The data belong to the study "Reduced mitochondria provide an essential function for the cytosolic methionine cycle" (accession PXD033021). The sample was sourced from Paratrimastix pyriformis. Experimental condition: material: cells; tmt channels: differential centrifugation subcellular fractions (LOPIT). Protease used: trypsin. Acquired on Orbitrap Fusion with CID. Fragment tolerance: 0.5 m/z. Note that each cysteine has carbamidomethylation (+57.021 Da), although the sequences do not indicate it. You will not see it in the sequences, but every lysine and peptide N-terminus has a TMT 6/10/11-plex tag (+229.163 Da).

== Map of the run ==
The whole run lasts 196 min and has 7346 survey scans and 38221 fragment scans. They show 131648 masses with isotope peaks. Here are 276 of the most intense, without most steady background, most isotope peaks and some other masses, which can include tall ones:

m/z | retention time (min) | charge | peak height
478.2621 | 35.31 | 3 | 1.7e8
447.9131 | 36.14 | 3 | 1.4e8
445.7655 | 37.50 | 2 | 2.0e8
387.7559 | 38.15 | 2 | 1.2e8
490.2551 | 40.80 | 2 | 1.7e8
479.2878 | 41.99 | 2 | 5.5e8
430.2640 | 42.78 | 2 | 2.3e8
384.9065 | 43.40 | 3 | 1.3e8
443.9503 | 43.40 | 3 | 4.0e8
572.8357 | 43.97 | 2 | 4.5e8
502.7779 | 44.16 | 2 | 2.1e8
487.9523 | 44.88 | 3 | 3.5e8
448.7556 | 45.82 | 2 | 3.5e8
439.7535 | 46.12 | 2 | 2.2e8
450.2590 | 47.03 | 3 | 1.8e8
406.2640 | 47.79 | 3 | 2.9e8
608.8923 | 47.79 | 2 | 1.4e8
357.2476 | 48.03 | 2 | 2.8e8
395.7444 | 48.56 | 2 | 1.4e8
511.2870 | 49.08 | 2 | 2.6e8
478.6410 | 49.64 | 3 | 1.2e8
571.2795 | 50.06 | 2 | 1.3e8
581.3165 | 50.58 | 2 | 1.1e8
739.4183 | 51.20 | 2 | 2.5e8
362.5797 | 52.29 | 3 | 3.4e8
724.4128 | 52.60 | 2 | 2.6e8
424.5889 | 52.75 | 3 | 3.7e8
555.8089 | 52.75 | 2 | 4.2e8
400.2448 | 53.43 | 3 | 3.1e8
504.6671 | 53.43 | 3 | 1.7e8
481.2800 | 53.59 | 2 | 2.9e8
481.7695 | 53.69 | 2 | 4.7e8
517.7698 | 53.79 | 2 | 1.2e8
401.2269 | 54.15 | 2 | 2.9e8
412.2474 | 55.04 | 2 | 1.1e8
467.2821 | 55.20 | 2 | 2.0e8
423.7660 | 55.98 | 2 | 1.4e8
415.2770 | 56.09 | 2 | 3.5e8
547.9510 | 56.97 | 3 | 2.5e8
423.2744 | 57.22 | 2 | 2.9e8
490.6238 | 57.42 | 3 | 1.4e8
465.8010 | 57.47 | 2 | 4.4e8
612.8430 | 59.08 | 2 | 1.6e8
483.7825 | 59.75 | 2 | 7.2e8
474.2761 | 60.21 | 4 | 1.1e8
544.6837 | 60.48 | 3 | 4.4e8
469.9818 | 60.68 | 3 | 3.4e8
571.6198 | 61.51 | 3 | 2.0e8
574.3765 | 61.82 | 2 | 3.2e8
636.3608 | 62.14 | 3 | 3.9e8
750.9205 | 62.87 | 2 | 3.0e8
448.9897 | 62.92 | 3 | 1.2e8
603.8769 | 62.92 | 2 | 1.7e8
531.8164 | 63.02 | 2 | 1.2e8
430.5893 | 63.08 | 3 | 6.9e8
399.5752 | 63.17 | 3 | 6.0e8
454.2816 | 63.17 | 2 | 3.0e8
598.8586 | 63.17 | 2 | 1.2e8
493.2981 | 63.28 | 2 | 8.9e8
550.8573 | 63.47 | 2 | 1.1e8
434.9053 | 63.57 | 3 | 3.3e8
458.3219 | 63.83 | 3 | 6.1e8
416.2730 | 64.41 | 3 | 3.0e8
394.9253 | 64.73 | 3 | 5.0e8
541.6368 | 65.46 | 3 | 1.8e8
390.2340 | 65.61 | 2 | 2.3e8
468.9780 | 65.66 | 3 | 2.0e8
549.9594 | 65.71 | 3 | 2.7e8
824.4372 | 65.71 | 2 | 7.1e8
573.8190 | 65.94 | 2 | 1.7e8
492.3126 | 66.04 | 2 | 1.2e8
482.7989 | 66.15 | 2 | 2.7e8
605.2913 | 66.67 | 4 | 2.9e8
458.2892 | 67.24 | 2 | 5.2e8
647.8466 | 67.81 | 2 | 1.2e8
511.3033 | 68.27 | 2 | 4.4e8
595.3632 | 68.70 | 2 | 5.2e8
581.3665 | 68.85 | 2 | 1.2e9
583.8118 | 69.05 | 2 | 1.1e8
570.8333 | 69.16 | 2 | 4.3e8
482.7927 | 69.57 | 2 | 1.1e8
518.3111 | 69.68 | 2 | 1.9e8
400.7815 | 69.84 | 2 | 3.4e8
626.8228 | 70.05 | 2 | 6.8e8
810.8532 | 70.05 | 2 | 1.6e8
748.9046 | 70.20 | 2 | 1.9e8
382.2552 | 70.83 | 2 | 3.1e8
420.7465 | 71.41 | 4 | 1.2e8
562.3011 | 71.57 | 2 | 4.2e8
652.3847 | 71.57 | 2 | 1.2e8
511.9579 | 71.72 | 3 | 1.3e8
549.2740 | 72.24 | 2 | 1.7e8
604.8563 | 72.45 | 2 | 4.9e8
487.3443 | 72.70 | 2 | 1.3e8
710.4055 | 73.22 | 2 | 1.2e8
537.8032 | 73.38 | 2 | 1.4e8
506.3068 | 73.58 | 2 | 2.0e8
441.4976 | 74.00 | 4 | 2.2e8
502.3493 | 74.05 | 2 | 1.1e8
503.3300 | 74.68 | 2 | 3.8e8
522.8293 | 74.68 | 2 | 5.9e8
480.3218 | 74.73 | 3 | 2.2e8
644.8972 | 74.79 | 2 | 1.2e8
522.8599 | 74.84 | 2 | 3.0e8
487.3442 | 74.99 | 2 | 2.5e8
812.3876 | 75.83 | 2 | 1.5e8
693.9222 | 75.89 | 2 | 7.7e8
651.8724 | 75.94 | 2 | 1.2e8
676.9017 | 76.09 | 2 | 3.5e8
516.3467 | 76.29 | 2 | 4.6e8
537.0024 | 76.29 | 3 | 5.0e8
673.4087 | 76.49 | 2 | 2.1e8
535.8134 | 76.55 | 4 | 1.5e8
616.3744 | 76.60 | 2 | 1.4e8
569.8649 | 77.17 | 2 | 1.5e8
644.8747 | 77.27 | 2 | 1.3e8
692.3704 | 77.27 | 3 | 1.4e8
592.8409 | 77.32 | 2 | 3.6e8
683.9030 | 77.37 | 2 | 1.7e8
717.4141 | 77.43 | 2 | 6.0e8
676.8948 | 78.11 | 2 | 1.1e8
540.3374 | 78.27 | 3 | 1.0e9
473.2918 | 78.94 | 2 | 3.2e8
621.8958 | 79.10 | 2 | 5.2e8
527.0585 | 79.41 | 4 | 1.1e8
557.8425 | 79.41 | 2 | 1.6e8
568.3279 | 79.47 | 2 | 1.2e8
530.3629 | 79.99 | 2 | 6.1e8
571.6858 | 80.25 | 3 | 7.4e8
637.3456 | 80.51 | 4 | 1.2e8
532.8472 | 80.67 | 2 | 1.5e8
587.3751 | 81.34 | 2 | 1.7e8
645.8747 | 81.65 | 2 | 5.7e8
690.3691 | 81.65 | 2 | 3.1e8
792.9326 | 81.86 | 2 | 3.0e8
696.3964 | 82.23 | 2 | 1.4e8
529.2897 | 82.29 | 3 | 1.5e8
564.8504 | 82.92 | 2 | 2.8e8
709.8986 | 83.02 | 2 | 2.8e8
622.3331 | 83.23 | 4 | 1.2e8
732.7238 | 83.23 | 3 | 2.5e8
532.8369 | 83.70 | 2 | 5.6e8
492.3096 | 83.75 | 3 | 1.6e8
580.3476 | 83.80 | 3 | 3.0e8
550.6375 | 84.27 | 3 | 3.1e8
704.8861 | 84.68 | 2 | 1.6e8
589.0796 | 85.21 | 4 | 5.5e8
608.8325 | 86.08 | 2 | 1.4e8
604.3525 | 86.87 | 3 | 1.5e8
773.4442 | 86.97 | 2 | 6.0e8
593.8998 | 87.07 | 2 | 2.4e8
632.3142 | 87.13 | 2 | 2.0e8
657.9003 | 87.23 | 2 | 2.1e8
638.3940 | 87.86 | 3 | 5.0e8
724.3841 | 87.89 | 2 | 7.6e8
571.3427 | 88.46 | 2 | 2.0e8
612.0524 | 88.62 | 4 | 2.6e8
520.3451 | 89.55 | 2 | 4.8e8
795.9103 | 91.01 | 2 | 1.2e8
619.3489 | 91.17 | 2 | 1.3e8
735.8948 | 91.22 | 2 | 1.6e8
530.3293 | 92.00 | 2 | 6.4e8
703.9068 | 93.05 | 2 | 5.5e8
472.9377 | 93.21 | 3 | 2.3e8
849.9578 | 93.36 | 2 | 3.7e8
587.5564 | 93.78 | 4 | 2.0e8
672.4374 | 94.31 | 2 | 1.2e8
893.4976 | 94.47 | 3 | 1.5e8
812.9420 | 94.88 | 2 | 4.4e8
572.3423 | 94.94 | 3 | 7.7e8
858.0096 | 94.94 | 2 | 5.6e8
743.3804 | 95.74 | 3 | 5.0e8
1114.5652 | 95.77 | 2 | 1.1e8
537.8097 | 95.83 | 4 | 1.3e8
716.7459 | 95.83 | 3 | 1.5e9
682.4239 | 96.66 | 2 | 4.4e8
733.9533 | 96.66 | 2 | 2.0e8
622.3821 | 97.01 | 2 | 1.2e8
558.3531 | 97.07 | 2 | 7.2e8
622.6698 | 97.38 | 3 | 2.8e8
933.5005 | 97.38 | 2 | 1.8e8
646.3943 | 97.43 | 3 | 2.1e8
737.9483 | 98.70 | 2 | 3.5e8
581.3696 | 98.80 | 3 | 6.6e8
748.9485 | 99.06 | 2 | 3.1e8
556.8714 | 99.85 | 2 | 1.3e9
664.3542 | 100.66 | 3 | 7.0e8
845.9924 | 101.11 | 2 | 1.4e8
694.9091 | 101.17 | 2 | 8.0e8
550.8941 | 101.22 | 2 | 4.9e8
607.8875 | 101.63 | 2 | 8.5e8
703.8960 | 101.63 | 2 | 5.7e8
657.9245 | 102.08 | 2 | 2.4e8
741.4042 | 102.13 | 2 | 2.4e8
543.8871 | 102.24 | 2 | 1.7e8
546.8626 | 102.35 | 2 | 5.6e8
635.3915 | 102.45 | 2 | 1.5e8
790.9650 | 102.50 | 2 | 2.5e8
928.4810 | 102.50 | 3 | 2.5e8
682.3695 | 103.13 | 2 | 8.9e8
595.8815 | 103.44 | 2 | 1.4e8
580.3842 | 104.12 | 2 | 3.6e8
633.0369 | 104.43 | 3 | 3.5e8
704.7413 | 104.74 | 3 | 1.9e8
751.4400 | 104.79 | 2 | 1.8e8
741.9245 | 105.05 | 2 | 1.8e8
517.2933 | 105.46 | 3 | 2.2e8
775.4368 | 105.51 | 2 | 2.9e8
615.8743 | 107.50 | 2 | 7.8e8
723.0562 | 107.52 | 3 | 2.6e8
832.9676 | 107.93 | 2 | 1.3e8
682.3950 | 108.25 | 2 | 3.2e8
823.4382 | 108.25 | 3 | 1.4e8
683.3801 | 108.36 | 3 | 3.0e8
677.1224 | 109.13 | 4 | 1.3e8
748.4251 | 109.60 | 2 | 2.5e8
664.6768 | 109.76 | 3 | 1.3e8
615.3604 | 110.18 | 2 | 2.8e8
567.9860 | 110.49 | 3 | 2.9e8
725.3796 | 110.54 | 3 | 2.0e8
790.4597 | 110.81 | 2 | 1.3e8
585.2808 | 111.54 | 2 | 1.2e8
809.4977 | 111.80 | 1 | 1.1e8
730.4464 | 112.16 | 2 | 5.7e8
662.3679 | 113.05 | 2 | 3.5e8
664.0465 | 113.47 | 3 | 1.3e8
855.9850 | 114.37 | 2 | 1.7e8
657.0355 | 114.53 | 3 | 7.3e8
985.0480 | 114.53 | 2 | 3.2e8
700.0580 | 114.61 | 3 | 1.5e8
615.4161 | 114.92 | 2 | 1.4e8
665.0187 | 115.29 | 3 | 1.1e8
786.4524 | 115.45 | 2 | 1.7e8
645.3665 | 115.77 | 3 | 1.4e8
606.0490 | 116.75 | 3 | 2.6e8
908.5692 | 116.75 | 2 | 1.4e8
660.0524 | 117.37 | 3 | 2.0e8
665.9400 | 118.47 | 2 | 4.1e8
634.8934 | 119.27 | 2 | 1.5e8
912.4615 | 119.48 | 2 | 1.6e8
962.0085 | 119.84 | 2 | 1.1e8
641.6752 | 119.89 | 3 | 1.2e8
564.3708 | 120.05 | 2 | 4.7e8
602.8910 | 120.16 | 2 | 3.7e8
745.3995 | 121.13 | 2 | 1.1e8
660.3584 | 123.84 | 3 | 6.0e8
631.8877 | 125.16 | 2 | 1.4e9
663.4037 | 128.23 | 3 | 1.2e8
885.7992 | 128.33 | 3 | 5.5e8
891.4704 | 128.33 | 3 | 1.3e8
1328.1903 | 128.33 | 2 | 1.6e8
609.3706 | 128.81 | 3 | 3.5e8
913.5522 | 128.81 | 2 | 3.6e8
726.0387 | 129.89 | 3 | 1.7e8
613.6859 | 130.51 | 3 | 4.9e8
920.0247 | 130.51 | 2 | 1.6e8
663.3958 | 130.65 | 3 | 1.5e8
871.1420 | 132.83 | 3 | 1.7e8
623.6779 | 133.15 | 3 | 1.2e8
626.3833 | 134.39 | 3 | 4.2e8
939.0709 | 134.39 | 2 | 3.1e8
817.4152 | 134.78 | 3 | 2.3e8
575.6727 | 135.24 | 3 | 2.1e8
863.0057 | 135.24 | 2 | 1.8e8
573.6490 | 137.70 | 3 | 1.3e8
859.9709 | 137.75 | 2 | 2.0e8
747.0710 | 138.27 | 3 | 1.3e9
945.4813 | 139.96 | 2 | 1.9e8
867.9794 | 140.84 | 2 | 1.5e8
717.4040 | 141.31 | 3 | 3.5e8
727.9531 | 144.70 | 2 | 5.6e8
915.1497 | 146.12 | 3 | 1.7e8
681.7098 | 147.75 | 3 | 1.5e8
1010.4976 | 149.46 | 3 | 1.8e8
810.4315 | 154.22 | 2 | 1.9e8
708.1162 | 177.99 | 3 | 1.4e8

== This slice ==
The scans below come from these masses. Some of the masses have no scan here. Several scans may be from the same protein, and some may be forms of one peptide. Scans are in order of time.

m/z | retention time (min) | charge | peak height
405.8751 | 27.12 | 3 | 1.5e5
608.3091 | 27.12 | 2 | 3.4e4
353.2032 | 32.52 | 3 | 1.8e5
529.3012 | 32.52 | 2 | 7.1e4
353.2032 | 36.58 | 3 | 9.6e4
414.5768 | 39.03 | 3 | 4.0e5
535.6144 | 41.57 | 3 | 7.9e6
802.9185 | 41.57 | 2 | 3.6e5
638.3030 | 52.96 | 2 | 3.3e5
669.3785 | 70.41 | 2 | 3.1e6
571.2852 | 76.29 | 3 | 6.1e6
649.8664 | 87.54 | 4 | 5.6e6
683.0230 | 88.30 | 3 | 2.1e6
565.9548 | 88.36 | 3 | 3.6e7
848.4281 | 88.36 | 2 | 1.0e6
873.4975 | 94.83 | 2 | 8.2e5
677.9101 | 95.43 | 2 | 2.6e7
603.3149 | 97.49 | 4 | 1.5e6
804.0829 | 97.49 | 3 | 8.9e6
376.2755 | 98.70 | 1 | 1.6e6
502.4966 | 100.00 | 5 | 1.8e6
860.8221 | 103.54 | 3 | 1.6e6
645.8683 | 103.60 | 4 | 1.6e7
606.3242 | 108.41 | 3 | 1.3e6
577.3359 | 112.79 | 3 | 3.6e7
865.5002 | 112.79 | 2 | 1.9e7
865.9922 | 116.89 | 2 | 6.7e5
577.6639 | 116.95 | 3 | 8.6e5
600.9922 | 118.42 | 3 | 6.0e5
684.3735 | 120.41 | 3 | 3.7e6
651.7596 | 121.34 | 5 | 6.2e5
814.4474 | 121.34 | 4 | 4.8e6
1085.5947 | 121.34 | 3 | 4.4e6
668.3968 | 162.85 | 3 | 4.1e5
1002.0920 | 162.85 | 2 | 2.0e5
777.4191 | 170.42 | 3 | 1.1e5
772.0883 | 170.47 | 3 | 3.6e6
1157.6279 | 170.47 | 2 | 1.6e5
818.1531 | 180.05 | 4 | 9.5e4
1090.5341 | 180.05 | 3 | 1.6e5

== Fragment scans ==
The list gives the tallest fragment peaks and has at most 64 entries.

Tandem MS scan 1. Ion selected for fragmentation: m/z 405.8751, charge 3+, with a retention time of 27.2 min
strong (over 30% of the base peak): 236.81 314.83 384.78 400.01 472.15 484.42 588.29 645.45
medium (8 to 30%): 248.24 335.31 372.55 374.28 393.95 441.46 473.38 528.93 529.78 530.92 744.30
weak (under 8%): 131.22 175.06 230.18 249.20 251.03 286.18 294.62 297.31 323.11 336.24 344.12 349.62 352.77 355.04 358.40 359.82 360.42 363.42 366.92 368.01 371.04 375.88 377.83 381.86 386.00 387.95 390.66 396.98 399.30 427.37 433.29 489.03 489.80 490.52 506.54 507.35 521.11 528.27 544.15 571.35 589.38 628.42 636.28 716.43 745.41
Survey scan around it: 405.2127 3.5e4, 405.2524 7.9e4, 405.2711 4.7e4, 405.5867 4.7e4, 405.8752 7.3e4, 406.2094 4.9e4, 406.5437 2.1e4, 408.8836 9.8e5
Assigned peaks:
y1 175.06
y3^2+ 236.81
y5^2+ 314.83
y2 335.31
y6^2+ or b6^2+ 372.55
a2 374.28
precursor-H2O^3+ 400.01
b7^2+ 441.46
y3 472.15
y4 571.35
b4 588.29
b4 isotope 589.38
y5 628.42
b5 645.45
b6 744.30
b6 isotope 745.41
Leading candidate: TAADGVHCR, high, 99%
From: Pyruvate kinase (PAPYR_3216, A0ABQ8UQ29)

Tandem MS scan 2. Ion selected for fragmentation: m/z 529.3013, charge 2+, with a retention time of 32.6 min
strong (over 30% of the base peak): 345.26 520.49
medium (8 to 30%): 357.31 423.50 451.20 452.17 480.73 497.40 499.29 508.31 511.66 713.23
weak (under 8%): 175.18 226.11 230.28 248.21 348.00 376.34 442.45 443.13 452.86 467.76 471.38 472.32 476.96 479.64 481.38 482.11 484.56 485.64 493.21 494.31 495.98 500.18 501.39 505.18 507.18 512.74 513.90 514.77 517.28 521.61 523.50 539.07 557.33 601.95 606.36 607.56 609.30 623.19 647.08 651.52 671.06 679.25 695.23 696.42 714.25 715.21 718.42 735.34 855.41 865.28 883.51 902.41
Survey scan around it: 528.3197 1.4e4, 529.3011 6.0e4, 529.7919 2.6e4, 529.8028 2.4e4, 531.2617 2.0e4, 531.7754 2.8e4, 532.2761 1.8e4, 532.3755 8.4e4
Assigned peaks:
y1 175.18
y3 or b1 345.26
y6^2+ or b4^2+ 357.31
b2 501.39
precursor-H2O^2+ 520.49
y5 557.33
b4 or y6 713.23
b6 883.51
Leading candidate: DRDPLGR, fairly high, 85%
From: Serine/threonine-protein kinase mph1 (PAPYR_6888, A0ABQ8UEB5)

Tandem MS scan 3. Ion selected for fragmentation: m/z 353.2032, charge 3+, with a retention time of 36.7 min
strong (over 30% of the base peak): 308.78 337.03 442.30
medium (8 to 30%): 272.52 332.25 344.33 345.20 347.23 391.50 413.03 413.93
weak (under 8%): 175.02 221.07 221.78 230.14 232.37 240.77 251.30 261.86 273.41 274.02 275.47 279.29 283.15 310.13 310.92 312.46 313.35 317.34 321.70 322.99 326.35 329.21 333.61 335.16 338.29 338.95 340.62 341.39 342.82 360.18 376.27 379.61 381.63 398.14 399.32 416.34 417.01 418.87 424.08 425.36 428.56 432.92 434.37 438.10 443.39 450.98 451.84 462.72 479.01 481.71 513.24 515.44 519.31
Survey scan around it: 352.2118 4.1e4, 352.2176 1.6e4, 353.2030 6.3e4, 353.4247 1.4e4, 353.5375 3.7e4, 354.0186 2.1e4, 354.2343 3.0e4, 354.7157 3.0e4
Assigned peaks:
b3^2+ 308.78
y3 or b1 345.20
precursor-H2O^3+ 347.23
y4 or b6^2+ 442.30
Leading candidate: DRDPLGR, fairly high, 90%
From: Serine/threonine-protein kinase mph1 (PAPYR_6888, A0ABQ8UEB5)

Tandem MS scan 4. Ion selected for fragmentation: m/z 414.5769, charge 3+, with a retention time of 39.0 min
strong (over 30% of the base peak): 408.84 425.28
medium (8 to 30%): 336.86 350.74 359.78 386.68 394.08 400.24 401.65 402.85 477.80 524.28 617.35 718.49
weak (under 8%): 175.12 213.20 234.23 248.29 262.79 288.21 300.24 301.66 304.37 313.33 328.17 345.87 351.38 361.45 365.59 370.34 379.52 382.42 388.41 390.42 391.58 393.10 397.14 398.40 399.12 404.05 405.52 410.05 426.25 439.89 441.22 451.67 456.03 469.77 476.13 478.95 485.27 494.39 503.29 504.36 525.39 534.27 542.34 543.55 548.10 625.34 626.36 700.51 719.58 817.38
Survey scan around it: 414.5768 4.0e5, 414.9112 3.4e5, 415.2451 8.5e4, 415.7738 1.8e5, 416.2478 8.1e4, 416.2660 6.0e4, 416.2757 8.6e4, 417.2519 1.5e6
Assigned peaks:
y1 175.12
y4^2+ 262.79
y2 288.21
y5^2+ 313.33
b5-H2O^2+ 350.74
b5^2+ 359.78
y6^2+ 370.34
b6-H2O^2+ 400.24
precursor-H2O^3+ 408.84
y3 425.28
y3 isotope 426.25
b7^2+ 477.80
b3-H2O 485.27
b3 503.29
y4 524.28
y4 isotope 525.39
b8^2+ 534.27
b4 617.35
y5 625.34
y5 isotope 626.36
b5 718.49
b5 isotope 719.58
b6 817.38
Leading candidate: ATTNTVHIR, high, 99%
From: Pyruvate kinase (PAPYR_3216, A0ABQ8UQ29)

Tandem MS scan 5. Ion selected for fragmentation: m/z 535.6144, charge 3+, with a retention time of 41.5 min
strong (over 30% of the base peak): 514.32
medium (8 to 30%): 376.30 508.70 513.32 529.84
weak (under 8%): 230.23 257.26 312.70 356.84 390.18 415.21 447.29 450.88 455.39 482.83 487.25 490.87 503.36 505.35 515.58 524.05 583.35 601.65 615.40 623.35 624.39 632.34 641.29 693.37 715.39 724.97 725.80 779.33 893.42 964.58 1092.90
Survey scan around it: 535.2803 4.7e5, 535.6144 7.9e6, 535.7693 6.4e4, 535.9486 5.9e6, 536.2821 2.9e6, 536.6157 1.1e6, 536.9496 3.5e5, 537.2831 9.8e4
Assigned peaks:
y2^2+ 257.26
y1 376.30
b1 390.18
b5^2+ 447.29
b6^2+ 482.83
y6^2+ 487.25
b2 503.36
y2 513.32
precursor-H2O^3+ 529.84
b8^2+ 615.40
y3-NH3 624.39
b3 632.34
y3 641.29
b4 779.33
b5 893.42
b6 964.58
Leading candidate: CLEM[+15.9949]NAQHK, high, 99%
From: ornithine carbamoyltransferase (PAPYR_676, M4QW99)

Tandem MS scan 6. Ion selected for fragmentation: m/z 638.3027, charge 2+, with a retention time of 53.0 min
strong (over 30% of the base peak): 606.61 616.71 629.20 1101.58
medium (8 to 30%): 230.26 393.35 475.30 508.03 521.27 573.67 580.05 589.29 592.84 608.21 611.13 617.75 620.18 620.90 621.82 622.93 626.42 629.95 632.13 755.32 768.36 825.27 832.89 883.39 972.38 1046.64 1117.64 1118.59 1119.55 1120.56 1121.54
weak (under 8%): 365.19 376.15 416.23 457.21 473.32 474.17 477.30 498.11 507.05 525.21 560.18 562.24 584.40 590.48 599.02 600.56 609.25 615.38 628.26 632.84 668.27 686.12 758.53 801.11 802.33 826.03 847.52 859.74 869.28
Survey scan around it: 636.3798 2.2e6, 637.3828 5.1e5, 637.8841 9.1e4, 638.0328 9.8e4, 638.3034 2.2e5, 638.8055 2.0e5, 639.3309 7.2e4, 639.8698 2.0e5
Assigned peaks:
a1 365.19
b1 393.35
y4 508.03
b2 521.27
b3 608.21
b3 isotope 609.25
precursor-H2O^2+ 629.20
y5 668.27
y6 755.32
b4 768.36
b5 825.27
y7 883.39
b6 972.38
b7 1101.58
Leading candidate: YQSCGFER, high, 99%
From: Glucosamine 6-phosphate N-acetyltransferase (PAPYR_4182, A0ABQ8UQG8)

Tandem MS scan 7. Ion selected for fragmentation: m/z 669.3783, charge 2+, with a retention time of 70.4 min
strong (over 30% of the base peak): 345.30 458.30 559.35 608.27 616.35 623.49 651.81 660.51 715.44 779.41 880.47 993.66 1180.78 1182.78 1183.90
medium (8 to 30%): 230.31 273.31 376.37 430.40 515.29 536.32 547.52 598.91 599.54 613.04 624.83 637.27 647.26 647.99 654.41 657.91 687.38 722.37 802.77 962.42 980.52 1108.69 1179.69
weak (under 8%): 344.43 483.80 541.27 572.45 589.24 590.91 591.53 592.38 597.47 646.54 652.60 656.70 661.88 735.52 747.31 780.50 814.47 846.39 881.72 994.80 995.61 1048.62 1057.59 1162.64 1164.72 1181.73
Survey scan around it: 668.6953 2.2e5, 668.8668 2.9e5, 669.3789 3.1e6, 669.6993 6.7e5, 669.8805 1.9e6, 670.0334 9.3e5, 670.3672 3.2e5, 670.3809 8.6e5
Assigned peaks:
b1 345.30
y1 376.37
a2 430.40
b2 458.30
y2 536.32
b3-H2O 541.27
b3 559.35
b4 616.35
y3 623.49
precursor-H2O^2+ 660.51
b5 715.44
y4 722.37
y5 779.41
y5 isotope 780.50
y6 880.47
b7 962.42
y7 993.66
y7 isotope 994.80
Leading candidate: DITGVSCK, high, 99%
From: ornithine carbamoyltransferase (PAPYR_676, M4QW99)

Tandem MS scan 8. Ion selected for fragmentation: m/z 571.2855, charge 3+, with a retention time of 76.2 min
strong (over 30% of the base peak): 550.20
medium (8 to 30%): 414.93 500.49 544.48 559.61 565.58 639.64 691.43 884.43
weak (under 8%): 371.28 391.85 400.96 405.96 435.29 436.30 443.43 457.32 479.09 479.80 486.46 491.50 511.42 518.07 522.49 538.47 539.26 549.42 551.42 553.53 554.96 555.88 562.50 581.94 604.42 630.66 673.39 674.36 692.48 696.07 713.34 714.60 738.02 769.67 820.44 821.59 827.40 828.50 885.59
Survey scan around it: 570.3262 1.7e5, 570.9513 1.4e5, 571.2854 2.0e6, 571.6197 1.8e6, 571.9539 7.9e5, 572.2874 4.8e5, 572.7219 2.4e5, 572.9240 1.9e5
Assigned peaks:
b5^2+ 414.93
y3 435.29
y3 isotope 436.30
b6^2+ 443.43
b7^2+ 500.49
y8^2+ 511.42
y4 550.20
precursor-H2O^3+ 565.58
b3 604.42
b9^2+ 639.64
b4-H2O 673.39
b4-H2O isotope 674.36
b4 691.43
b4 isotope 692.48
b10^2+ 696.07
y5 713.34
y6 827.40
y7 884.43
Leading candidate: LNFSHGNYDLM[+15.9949]R, high, 99%
From: Pyruvate kinase (PAPYR_3216, A0ABQ8UQ29)

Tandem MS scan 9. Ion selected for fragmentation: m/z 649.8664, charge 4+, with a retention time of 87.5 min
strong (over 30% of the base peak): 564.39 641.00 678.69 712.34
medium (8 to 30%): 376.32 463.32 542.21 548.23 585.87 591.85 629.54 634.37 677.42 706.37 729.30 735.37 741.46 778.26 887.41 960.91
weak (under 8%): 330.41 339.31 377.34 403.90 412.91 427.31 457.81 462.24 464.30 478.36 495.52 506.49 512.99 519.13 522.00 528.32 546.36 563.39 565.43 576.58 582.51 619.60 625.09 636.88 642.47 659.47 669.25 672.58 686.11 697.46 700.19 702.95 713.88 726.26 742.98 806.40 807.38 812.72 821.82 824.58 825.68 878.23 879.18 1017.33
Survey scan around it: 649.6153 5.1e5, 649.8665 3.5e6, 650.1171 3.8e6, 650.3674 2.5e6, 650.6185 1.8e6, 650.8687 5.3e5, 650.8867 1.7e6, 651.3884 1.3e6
Assigned peaks:
y1 376.32
y1 isotope 377.34
y2 463.32
y2 isotope 464.30
b5^2+ 506.49
b11^3+ or y8-H2O^2+ 548.23
y3 564.39
y3 isotope 565.43
b12^3+ 591.85
b13^3+ 641.00
y4-H2O 659.47
y4 677.42
b14^3+ 678.69
b8^2+ 686.11
b15^3+ 712.34
b10^2+ 778.26
y5-H2O 806.40
y5-H2O isotope 807.38
y5 824.58
y5 isotope 825.68
b12^2+ 887.41
b13^2+ 960.91
b14^2+ 1017.33
Leading candidate: EASHKPYVIASMM[+15.9949]LTSK, fairly high, 95%
From: ornithine carbamoyltransferase (PAPYR_676, M4QW99)

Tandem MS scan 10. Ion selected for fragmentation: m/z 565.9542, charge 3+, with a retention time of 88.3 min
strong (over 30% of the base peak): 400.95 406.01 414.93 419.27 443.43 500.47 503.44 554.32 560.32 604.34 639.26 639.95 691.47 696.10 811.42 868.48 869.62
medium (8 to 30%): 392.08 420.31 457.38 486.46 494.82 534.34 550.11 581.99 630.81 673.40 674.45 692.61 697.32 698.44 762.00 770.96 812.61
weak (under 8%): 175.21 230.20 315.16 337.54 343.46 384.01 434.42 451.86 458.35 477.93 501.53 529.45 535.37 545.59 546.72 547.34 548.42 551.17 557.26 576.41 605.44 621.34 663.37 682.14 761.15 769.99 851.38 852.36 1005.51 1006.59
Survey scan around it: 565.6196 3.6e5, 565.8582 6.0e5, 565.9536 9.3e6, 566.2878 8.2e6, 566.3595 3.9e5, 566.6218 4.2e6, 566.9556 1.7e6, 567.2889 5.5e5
Compared with scan 8, this peptide measures about 15.99 Da lighter. The peaks in common include scan 8's b3, b4, b5^2+, b6^2+, b7^2+, b9^2+ and b10^2+. Moved by the same mass, divided by the ion's charge: scan 8's y3 to 419.27, y4 to 534.34, y6 to 811.42, y7 to 868.48, y8^2+ to 503.44.
Assigned peaks:
y1 175.21
b5^2+ 414.93
y3 419.27
y3 isotope 420.31
b6^2+ 443.43
b2 457.38
b2 isotope 458.35
b7^2+ 500.47
y8^2+ 503.44
y4 534.34
y4 isotope 535.37
y9^2+ 546.72
precursor-H2O^3+ 560.32
a3 576.41
b8^2+ 581.99
b3 604.34
b3 isotope 605.44
b9^2+ 639.26
b4-H2O 673.40
b4 691.47
b4 isotope 692.61
b10^2+ 696.10
y6 811.42
y6 isotope 812.61
y7-NH3 851.38
y7 868.48
y7 isotope 869.62
y8 1005.51
Leading candidate: LNFSHGNYDLMR, high, 99%
From: Pyruvate kinase (PAPYR_3216, A0ABQ8UQ29)

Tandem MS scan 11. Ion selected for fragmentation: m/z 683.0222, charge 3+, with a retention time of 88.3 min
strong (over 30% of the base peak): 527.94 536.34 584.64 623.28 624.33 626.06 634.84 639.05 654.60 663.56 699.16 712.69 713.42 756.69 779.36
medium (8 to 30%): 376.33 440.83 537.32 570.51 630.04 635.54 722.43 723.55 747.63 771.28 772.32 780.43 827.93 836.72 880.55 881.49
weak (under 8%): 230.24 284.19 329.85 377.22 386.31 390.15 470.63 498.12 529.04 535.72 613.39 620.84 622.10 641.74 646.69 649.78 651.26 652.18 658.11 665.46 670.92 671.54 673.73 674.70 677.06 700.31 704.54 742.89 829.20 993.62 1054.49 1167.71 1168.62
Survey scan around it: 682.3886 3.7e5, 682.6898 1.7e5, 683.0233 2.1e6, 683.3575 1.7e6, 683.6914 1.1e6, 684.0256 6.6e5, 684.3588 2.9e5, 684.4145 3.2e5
Compared with scan 7, this peptide measures about 709.30 Da heavier. Shared peaks include scan 7's y1, y2, y3, y4, y5, y6 and y7. Shifted by that mass: scan 7's b1 to 1054.49 (b7 here), b2 to 1167.71 (b8 here).
Assigned peaks:
b3^2+ 329.85
y1 376.33
y1 isotope 377.22
b4^2+ 386.31
y6^2+ 440.83
b7^2+ 527.94
y2 536.34
y2 isotope 537.32
b8^2+ 584.64
y3 623.28
y3 isotope 624.33
b9-H2O^2+ 626.06
y10-H2O^2+ 630.04
b9^2+ 634.84
y10^2+ 639.05
b10^2+ 663.56
b11^2+ 712.69
y4 722.43
y4 isotope 723.55
b12-H2O^2+ 747.63
b12^2+ 756.69
b4 771.28
y5 779.36
y5 isotope 780.43
b13^2+ 836.72
y6 880.55
y6 isotope 881.49
y7 993.62
b7 1054.49
b8 1167.71
b8 isotope 1168.62
Leading candidate: MHCLPADITGVSCK, high, 99%
From: ornithine carbamoyltransferase (PAPYR_676, M4QW99)

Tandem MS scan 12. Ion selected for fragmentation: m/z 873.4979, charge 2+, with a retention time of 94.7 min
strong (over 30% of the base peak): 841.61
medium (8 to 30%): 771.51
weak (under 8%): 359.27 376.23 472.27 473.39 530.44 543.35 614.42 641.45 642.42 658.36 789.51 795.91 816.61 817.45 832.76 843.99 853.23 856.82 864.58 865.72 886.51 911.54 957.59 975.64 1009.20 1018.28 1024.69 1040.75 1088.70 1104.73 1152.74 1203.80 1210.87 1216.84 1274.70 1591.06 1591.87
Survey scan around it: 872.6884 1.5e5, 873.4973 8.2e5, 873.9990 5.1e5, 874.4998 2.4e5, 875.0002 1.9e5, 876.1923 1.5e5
Assigned peaks:
b2 472.27
y2 473.39
y3 530.44
b3 543.35
b4 642.42
y5 or b5-H2O 771.51
b5 789.51
precursor-H2O^2+ 864.58
b7 975.64
b8 1088.70
y8 1104.73
b9 1216.84
y10 1274.70
Leading candidate: EIAVM[+15.9949]ADLQGPK, high, 99%
From: Pyruvate kinase (PAPYR_3216, A0ABQ8UQ29)

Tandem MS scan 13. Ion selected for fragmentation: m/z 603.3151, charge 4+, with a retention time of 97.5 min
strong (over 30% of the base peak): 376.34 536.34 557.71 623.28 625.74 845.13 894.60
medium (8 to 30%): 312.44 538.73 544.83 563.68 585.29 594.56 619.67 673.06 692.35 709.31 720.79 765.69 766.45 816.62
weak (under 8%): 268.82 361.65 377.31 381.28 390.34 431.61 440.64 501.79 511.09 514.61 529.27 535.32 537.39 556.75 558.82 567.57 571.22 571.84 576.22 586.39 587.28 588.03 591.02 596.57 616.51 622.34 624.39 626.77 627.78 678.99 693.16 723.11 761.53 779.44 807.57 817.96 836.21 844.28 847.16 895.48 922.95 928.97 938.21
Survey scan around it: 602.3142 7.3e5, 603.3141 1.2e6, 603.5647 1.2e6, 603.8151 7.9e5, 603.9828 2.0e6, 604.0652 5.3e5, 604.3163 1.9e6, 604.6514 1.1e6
Relative to scan 11, the neutral mass is about 363.19 Da heavier. The peaks in common include that scan's y1, y2, y3 and y5. Shifted by that mass, divided by the ion's charge: scan 11's b7^2+ to 709.31 (b10^2+ here), b9^2+ to 816.62 (b12^2+ here), b10^2+ to 845.13 (b13^2+ here), b11^2+ to 894.60 (b14^2+ here).
Assigned peaks:
y3^2+ 312.44
y1 376.34
y1 isotope 377.31
y2 536.34
y2 isotope 537.39
b8^2+ 616.51
y3 623.28
y3 isotope 624.39
b10^2+ 709.31
y5 779.44
b12^2+ 816.62
b13^2+ 845.13
b14^2+ 894.60
Leading candidate: ALYM[+15.9949]HCLPADITGVSCK, high, 99%
From: ornithine carbamoyltransferase (PAPYR_676, M4QW99)

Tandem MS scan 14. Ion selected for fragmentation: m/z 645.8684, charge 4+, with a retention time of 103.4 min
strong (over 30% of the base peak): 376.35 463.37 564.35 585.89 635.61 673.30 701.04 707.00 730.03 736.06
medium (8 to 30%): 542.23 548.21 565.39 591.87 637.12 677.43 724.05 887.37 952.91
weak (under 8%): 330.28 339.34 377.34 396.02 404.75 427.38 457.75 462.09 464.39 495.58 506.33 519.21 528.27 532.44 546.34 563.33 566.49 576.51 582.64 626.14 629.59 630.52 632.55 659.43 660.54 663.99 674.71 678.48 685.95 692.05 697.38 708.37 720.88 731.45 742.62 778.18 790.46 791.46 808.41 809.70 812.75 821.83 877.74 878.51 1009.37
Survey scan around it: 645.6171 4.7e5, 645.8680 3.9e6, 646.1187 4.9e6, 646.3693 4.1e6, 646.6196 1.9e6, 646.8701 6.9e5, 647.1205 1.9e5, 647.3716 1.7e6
Relative to scan 9, the neutral mass is about 15.99 Da lighter. Shared peaks include that scan's b5^2+, b10^2+, b12^2+, b12^3+, y1, y2, y3 and y4. Shifted by that mass, divided by the ion's charge: that scan's b13^2+ to 952.91, b13^3+ to 635.61, b14^3+ to 673.30, b15^3+ to 707.00, y5 to 808.41.
Assigned peaks:
y1 376.35
y1 isotope 377.34
y2 463.37
y2 isotope 464.39
b5^2+ 506.33
b11^3+ 548.21
y3 564.35
y3 isotope 565.39
b12^3+ 591.87
b13^3+ 635.61
y4-H2O 659.43
y4-H2O isotope 660.54
b14^3+ 673.30
y4 677.43
y4 isotope 678.48
b15^3+ 707.00
b16^3+ 736.06
b10^2+ 778.18
y5-H2O 790.46
y5-H2O isotope 791.46
y5 808.41
b12^2+ 887.37
b13^2+ 952.91
Leading candidate: EASHKPYVIASMMLTSK, high, 99%
From: ornithine carbamoyltransferase (PAPYR_676, M4QW99)

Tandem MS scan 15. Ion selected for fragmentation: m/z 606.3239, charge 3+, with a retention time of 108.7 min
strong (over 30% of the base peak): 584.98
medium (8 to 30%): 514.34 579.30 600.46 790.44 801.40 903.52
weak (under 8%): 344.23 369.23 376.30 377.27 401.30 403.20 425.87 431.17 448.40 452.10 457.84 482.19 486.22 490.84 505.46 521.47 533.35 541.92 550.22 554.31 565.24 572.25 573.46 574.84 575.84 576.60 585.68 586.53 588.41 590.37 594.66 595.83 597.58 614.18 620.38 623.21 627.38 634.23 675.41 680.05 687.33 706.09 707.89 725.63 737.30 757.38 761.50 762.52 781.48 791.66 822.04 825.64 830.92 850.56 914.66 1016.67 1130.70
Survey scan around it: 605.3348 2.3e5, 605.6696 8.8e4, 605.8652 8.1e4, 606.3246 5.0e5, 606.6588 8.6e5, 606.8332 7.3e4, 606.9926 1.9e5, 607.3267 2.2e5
Assigned peaks:
y3 403.20
b2 448.40
y7^2+ 457.84
y8^2+ 514.34
y4 550.22
precursor-H2O^3+ 600.46
b5 675.41
y5 687.33
b11^2+ 707.89
b12^2+ 757.38
b6 790.44
y6 801.40
b13^2+ 822.04
b7 903.52
b8 1016.67
b9 1130.70
Leading candidate: FAGVADLLNHM[+15.9949]VER, high, 99%
From: ornithine carbamoyltransferase (PAPYR_676, M4QW99)

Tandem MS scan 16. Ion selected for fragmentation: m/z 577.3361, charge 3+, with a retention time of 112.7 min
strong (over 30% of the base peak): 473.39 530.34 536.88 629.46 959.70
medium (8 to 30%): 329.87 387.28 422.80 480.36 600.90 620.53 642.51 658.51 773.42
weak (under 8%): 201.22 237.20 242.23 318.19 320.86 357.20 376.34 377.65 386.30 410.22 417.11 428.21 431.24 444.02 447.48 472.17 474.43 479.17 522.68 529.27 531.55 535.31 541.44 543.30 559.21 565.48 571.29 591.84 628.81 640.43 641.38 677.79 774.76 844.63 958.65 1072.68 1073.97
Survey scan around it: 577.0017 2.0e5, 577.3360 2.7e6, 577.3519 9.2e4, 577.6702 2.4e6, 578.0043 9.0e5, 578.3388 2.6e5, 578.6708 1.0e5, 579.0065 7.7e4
Relative to scan 12, this peptide measures about 15.99 Da lighter. The peaks in common include that scan's b3, b4, y2 and y3. Shifted by that mass: scan 12's b5 to 773.42, b7 to 959.70, b8 to 1072.68.
Assigned peaks:
y4^2+ 329.87
y1 376.34
y5^2+ 386.30
b5^2+ 387.28
b6^2+ 422.80
y2 473.39
y2 isotope 474.43
b7^2+ 480.36
y3 530.34
b8^2+ 536.88
b3 543.30
b9^2+ 600.90
b10-H2O^2+ 620.53
b10^2+ 629.46
y4-NH3 641.38
b4 642.51
y4 658.51
b5 773.42
b6 844.63
b7 959.70
b8 1072.68
Leading candidate: EIAVMADLQGPK, high, 99%
From: Pyruvate kinase (PAPYR_3216, A0ABQ8UQ29)

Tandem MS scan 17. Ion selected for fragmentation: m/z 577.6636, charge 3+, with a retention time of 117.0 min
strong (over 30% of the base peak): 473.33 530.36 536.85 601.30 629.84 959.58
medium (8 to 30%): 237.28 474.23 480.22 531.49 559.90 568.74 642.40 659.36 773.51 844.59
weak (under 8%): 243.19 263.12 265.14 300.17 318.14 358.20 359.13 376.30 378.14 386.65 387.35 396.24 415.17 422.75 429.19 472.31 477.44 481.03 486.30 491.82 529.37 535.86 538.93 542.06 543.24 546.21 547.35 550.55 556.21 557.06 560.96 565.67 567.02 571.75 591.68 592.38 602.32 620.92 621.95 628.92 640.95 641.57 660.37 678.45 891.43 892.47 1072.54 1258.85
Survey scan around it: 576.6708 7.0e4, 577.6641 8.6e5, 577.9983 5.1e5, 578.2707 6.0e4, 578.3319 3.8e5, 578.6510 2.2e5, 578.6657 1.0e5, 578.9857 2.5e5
Relative to scan 16, the neutral mass is about 0.98 Da heavier. Shared peaks include scan 16's b6^2+, b7, b8^2+, b9^2+, b10^2+, y1, y2 and y3.
Assigned peaks:
y2^2+ 237.28
y1 376.30
b6^2+ 422.75
b2 472.31
y2 473.33
y2 isotope 474.23
b7^2+ or y7^2+ 480.22
y3 530.36
y3 isotope 531.49
b8^2+ 536.85
b3 543.24
b9-H2O^2+ 592.38
b9^2+ 601.30
b10^2+ 629.84
b4 642.40
y4 659.36
y4 isotope 660.37
b5 773.51
b6 844.59
b7 959.58
Leading candidate: EIAVMADLQ[+0.9840]GPK, high, 99%
From: Pyruvate kinase (PAPYR_3216, A0ABQ8UQ29)

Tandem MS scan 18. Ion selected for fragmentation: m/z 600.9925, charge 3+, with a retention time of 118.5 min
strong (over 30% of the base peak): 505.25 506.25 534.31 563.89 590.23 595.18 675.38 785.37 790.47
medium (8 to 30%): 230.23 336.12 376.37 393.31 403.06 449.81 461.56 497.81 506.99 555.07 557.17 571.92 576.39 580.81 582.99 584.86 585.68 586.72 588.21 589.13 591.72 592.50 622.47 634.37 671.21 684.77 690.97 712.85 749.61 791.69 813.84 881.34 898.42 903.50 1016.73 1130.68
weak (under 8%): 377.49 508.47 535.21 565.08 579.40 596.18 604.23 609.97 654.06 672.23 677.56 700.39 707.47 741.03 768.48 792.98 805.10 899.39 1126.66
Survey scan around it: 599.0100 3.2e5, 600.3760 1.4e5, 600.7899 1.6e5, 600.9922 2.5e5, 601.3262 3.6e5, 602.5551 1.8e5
Relative to scan 15, the neutral mass is about 15.99 Da lighter. Shared peaks include that scan's b5, b6, b7, b8 and b9. Shifted by that mass, divided by the ion's charge: that scan's b12^2+ to 749.61, b13^2+ to 813.84, y4 to 534.31, y5 to 671.21, y6 to 785.37.
Assigned peaks:
y5^2+ 336.12
y9^3+ 376.37
y6^2+ 393.31
y7^2+ 449.81
b3 505.25
y8^2+ 506.25
y4 534.31
y4 isotope 535.21
y9^2+ 563.89
a4 576.39
precursor-H2O^3+ 595.18
b4 604.23
b10^2+ 634.37
y5 671.21
y5 isotope 672.23
b5 675.38
y12^2+ 677.56
b11-H2O^2+ 690.97
y13^2+ 712.85
b12^2+ 749.61
y6 785.37
b6 790.47
b13-H2O^2+ 805.10
b13^2+ 813.84
y7 898.42
y7 isotope 899.39
b7 903.50
b8 1016.73
y9 1126.66
b9 1130.68
Leading candidate: FAGVADLLNHMVER, high, 99%
From: ornithine carbamoyltransferase (PAPYR_676, M4QW99)

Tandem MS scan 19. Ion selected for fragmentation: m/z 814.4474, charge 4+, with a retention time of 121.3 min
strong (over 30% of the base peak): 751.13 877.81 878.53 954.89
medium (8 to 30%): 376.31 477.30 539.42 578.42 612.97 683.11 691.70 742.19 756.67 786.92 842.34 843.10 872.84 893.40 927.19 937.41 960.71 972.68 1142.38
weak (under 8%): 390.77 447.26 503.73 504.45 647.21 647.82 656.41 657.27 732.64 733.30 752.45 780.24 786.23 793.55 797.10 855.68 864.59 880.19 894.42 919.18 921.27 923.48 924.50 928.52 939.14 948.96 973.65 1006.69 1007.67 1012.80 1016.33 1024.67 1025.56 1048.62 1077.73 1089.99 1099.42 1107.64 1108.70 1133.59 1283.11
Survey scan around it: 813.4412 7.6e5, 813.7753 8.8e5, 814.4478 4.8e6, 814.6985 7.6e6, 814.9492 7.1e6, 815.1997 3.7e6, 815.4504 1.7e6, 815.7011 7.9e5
Assigned peaks:
y1 376.31
b5^2+ 390.77
b6^2+ 447.26
y2 477.30
b8^2+ 539.42
y3 578.42
b9^2+ 612.97
b10^2+ 656.41
y13^2+ 751.13
a5 752.45
b12^2+ 756.67
y14^2+ 786.92
b14^2+ 842.34
y16^2+ 872.84
b15^2+ 877.81
b6 893.40
b6 isotope 894.42
y17^2+ 937.41
y7 972.68
y7 isotope 973.65
b7 1006.69
b7 isotope 1007.67
b8 1077.73
b21^2+ 1142.38
Leading candidate: HNAEVIIAFSAEDGAPATATSPAIITTK, high, 99%
From: Pyruvate kinase (PAPYR_3216, A0ABQ8UQ29)

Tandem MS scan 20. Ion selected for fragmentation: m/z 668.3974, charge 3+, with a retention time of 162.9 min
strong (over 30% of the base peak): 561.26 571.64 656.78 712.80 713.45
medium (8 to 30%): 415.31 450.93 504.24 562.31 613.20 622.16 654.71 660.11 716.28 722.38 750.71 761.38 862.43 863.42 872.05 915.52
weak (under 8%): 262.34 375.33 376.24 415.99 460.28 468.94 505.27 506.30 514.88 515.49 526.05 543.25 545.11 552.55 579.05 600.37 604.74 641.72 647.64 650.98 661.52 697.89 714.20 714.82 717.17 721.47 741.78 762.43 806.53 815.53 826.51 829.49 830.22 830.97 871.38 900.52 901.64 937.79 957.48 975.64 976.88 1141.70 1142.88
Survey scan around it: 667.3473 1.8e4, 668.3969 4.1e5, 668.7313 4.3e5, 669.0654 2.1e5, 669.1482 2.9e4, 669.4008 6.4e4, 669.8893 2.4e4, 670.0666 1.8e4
Assigned peaks:
y3 375.33
b5^2+ 415.31
b6^2+ 450.93
y4 504.24
y4 isotope 505.27
y5 561.26
y5 isotope 562.31
b8^2+ 571.64
b9^2+ 622.16
b11-H2O^2+ 712.80
b4 716.28
b4 isotope 717.17
b11^2+ 722.38
b12^2+ 750.71
y7 761.38
y7 isotope 762.43
b5 829.49
y8 862.43
b6 900.52
b15^2+ 915.52
y9-H2O 957.48
y9 975.64
b8 1141.70
Leading candidate: YLPLLAQLTTVGEISR, high, 99%
From: Glucosamine 6-phosphate N-acetyltransferase (PAPYR_4182, A0ABQ8UQG8)

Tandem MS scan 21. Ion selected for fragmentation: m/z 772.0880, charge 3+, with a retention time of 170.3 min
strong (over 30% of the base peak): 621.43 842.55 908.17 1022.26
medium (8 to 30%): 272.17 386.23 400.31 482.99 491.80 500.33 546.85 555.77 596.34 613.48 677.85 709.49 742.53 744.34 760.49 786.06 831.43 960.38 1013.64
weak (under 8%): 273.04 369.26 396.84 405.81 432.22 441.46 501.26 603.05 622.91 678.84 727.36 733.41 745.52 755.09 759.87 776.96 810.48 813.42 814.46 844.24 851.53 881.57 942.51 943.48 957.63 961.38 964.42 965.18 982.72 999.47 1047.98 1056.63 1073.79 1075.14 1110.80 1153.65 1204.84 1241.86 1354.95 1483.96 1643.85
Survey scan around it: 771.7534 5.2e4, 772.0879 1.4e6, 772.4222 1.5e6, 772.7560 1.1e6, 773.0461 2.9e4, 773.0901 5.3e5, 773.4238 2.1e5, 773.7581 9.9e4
Assigned peaks:
y2 272.17
y3 386.23
b2 400.31
b8^2+ 491.80
y4 500.33
y4 isotope 501.26
b9-H2O^2+ 546.85
b9^2+ 555.77
b4 or y5-NH3 596.34
y5 613.48
b10^2+ 621.43
b11^2+ 677.85
b5 709.49
b12^2+ 742.53
y6 744.34
y6 isotope 745.52
b13-H2O^2+ 776.96
b13^2+ 786.06
b6 810.48
y7-NH3 814.46
y7 831.43
b14-H2O^2+ 842.55
b7 881.57
b15^2+ 908.17
y8-NH3 943.48
y8 960.38
y8 isotope 961.38
b16^2+ 965.18
b8 982.72
b17^2+ 1022.26
y9-NH3 1056.63
y9 1073.79
b9 1110.80
b10 1241.86
b11 1354.95
b12 1483.96
Leading candidate: GIPVITATQMLESMINNPR, high, 99%
From: Pyruvate kinase (PAPYR_3216, A0ABQ8UQ29)

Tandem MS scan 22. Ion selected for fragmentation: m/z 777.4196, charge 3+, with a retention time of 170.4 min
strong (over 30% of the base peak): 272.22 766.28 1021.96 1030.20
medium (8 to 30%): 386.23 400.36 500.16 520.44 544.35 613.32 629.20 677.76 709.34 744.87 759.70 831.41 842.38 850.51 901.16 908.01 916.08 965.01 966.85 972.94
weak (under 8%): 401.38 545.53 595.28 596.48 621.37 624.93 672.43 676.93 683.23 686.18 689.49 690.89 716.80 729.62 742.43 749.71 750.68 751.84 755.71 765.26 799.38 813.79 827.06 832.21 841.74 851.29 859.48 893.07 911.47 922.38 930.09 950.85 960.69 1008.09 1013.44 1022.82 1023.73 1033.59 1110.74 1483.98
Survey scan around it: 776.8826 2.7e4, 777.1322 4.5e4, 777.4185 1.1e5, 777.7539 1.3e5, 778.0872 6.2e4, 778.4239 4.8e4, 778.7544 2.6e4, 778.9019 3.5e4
Compared with scan 21, the neutral mass is about 15.99 Da heavier. The peaks in common include that scan's b2, b5, b9, y2, y3, y4, y5 and y7. Shifted by that mass, divided by the ion's charge: scan 21's b10^2+ to 629.20, b11^2+ to 686.18, b15^2+ to 916.08, b16^2+ to 972.94, b17^2+ to 1030.20.
Assigned peaks:
y2 272.22
y3 386.23
b2 400.36
y4 500.16
y5-H2O 595.28
b4 596.48
y5 613.32
b10^2+ 629.20
b11-H2O^2+ 676.93
b11^2+ 686.18
b5 709.34
y7 831.41
y7 isotope 832.21
b14-H2O^2+ 850.51
b15^2+ 916.08
b16^2+ 972.94
b17^2+ 1030.20
b9 1110.74
Leading candidate: GIPVITATQM[+15.9949]LESMINNPR, high, 98%
From: Pyruvate kinase (PAPYR_3216, A0ABQ8UQ29)

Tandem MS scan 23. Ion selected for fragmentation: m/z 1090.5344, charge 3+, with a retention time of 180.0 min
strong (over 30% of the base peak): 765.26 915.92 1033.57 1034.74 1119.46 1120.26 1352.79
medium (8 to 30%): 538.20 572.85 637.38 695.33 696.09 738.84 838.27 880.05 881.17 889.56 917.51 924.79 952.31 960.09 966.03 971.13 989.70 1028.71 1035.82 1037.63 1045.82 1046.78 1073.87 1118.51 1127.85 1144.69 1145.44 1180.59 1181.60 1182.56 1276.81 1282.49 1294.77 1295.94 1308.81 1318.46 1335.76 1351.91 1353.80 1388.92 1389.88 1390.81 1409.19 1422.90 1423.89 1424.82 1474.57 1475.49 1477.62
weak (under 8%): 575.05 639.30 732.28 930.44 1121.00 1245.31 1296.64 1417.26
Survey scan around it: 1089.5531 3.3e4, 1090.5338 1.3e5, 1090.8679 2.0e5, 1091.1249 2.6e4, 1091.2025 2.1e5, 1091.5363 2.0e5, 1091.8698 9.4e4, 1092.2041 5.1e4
Assigned peaks:
y4 538.20
y5 637.38
b15-H2O^2+ 880.05
b16^2+ 924.79
b17^2+ 960.09
y9 1033.57
b19^2+ 1045.82
b20^2+ 1119.46
b9 1144.69
y10 1180.59
y10 isotope 1181.60
y11 1294.77
b26^2+ 1417.26
Leading candidate: AVWDGTDAVMLSAETAAGNFPVEAVTMMR, fairly high, 90%
From: Pyruvate kinase (PAPYR_3216, A0ABQ8UQ29)

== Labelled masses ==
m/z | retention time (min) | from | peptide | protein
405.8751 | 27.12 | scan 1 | TAADGVHCR | Pyruvate kinase (A0ABQ8UQ29)
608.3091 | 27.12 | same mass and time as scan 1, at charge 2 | TAADGVHCR | Pyruvate kinase (A0ABQ8UQ29)
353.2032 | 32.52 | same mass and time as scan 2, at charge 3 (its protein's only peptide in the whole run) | DRDPLGR | Serine/threonine-protein kinase mph1 (A0ABQ8UEB5) (rests on one peptide)
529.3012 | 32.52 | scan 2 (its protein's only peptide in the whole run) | DRDPLGR | Serine/threonine-protein kinase mph1 (A0ABQ8UEB5) (rests on one peptide)
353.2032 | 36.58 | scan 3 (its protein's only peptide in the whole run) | DRDPLGR | Serine/threonine-protein kinase mph1 (A0ABQ8UEB5) (rests on one peptide)
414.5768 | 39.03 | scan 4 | ATTNTVHIR | Pyruvate kinase (A0ABQ8UQ29)
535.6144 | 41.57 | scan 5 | CLEM[+15.9949]NAQHK | ornithine carbamoyltransferase (M4QW99)
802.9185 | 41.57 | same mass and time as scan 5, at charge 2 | CLEM[+15.9949]NAQHK | ornithine carbamoyltransferase (M4QW99)
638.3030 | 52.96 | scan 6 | YQSCGFER | Glucosamine 6-phosphate N-acetyltransferase (A0ABQ8UQG8)
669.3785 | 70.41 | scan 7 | DITGVSCK | ornithine carbamoyltransferase (M4QW99)
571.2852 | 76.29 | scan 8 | LNFSHGNYDLM[+15.9949]R | Pyruvate kinase (A0ABQ8UQ29)
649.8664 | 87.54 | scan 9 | EASHKPYVIASMM[+15.9949]LTSK | ornithine carbamoyltransferase (M4QW99)
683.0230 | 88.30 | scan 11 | MHCLPADITGVSCK | ornithine carbamoyltransferase (M4QW99)
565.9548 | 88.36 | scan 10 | LNFSHGNYDLMR | Pyruvate kinase (A0ABQ8UQ29)
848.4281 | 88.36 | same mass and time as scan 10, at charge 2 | LNFSHGNYDLMR | Pyruvate kinase (A0ABQ8UQ29)
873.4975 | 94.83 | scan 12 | EIAVM[+15.9949]ADLQGPK | Pyruvate kinase (A0ABQ8UQ29)
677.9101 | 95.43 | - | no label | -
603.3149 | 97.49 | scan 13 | ALYM[+15.9949]HCLPADITGVSCK | ornithine carbamoyltransferase (M4QW99)
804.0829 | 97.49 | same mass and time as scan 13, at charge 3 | ALYM[+15.9949]HCLPADITGVSCK | ornithine carbamoyltransferase (M4QW99)
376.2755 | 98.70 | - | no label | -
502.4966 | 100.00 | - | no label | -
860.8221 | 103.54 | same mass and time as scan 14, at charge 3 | EASHKPYVIASMMLTSK | ornithine carbamoyltransferase (M4QW99)
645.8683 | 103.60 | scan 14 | EASHKPYVIASMMLTSK | ornithine carbamoyltransferase (M4QW99)
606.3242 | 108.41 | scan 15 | FAGVADLLNHM[+15.9949]VER | ornithine carbamoyltransferase (M4QW99)
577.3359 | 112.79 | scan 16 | EIAVMADLQGPK | Pyruvate kinase (A0ABQ8UQ29)
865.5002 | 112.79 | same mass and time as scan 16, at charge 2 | EIAVMADLQGPK | Pyruvate kinase (A0ABQ8UQ29)
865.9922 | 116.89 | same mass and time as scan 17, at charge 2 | EIAVMADLQ[+0.9840]GPK | Pyruvate kinase (A0ABQ8UQ29)
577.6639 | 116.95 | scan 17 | EIAVMADLQ[+0.9840]GPK | Pyruvate kinase (A0ABQ8UQ29)
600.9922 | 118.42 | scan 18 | FAGVADLLNHMVER | ornithine carbamoyltransferase (M4QW99)
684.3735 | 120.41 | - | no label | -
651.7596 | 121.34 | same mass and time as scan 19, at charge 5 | HNAEVIIAFSAEDGAPATATSPAIITTK | Pyruvate kinase (A0ABQ8UQ29)
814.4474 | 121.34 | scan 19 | HNAEVIIAFSAEDGAPATATSPAIITTK | Pyruvate kinase (A0ABQ8UQ29)
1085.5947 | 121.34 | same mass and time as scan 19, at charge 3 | HNAEVIIAFSAEDGAPATATSPAIITTK | Pyruvate kinase (A0ABQ8UQ29)
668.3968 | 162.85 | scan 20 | YLPLLAQLTTVGEISR | Glucosamine 6-phosphate N-acetyltransferase (A0ABQ8UQG8)
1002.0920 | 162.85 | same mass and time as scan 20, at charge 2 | YLPLLAQLTTVGEISR | Glucosamine 6-phosphate N-acetyltransferase (A0ABQ8UQG8)
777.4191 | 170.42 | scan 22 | GIPVITATQM[+15.9949]LESMINNPR | Pyruvate kinase (A0ABQ8UQ29)
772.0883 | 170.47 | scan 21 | GIPVITATQMLESMINNPR | Pyruvate kinase (A0ABQ8UQ29)
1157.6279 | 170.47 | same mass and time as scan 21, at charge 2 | GIPVITATQMLESMINNPR | Pyruvate kinase (A0ABQ8UQ29)
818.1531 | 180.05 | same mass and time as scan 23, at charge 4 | AVWDGTDAVMLSAETAAGNFPVEAVTMMR | Pyruvate kinase (A0ABQ8UQ29)
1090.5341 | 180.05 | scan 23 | AVWDGTDAVMLSAETAAGNFPVEAVTMMR | Pyruvate kinase (A0ABQ8UQ29)

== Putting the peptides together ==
- Scans 1, 4, 8, 10, 12, 16, 17, 19, 21, 22 and 23: 7 peptides of Pyruvate kinase (PAPYR_3216, A0ABQ8UQ29). These scans cover residues 34-45, 61-72, 87-114, 142-150, 277-295, 307-335 and 479-487 of its 642 residues.
- Scans 5, 7, 9, 11, 13, 14, 15 and 18: 6 peptides of ornithine carbamoyltransferase (PAPYR_676, M4QW99). These scans cover residues 314-322, 339-355 and 374-404 of its 412 residues.
- Scans 6 and 20: 2 peptides of Glucosamine 6-phosphate N-acetyltransferase (PAPYR_4182, A0ABQ8UQG8). These scans cover residues 30-45 and 141-148 of its 159 residues.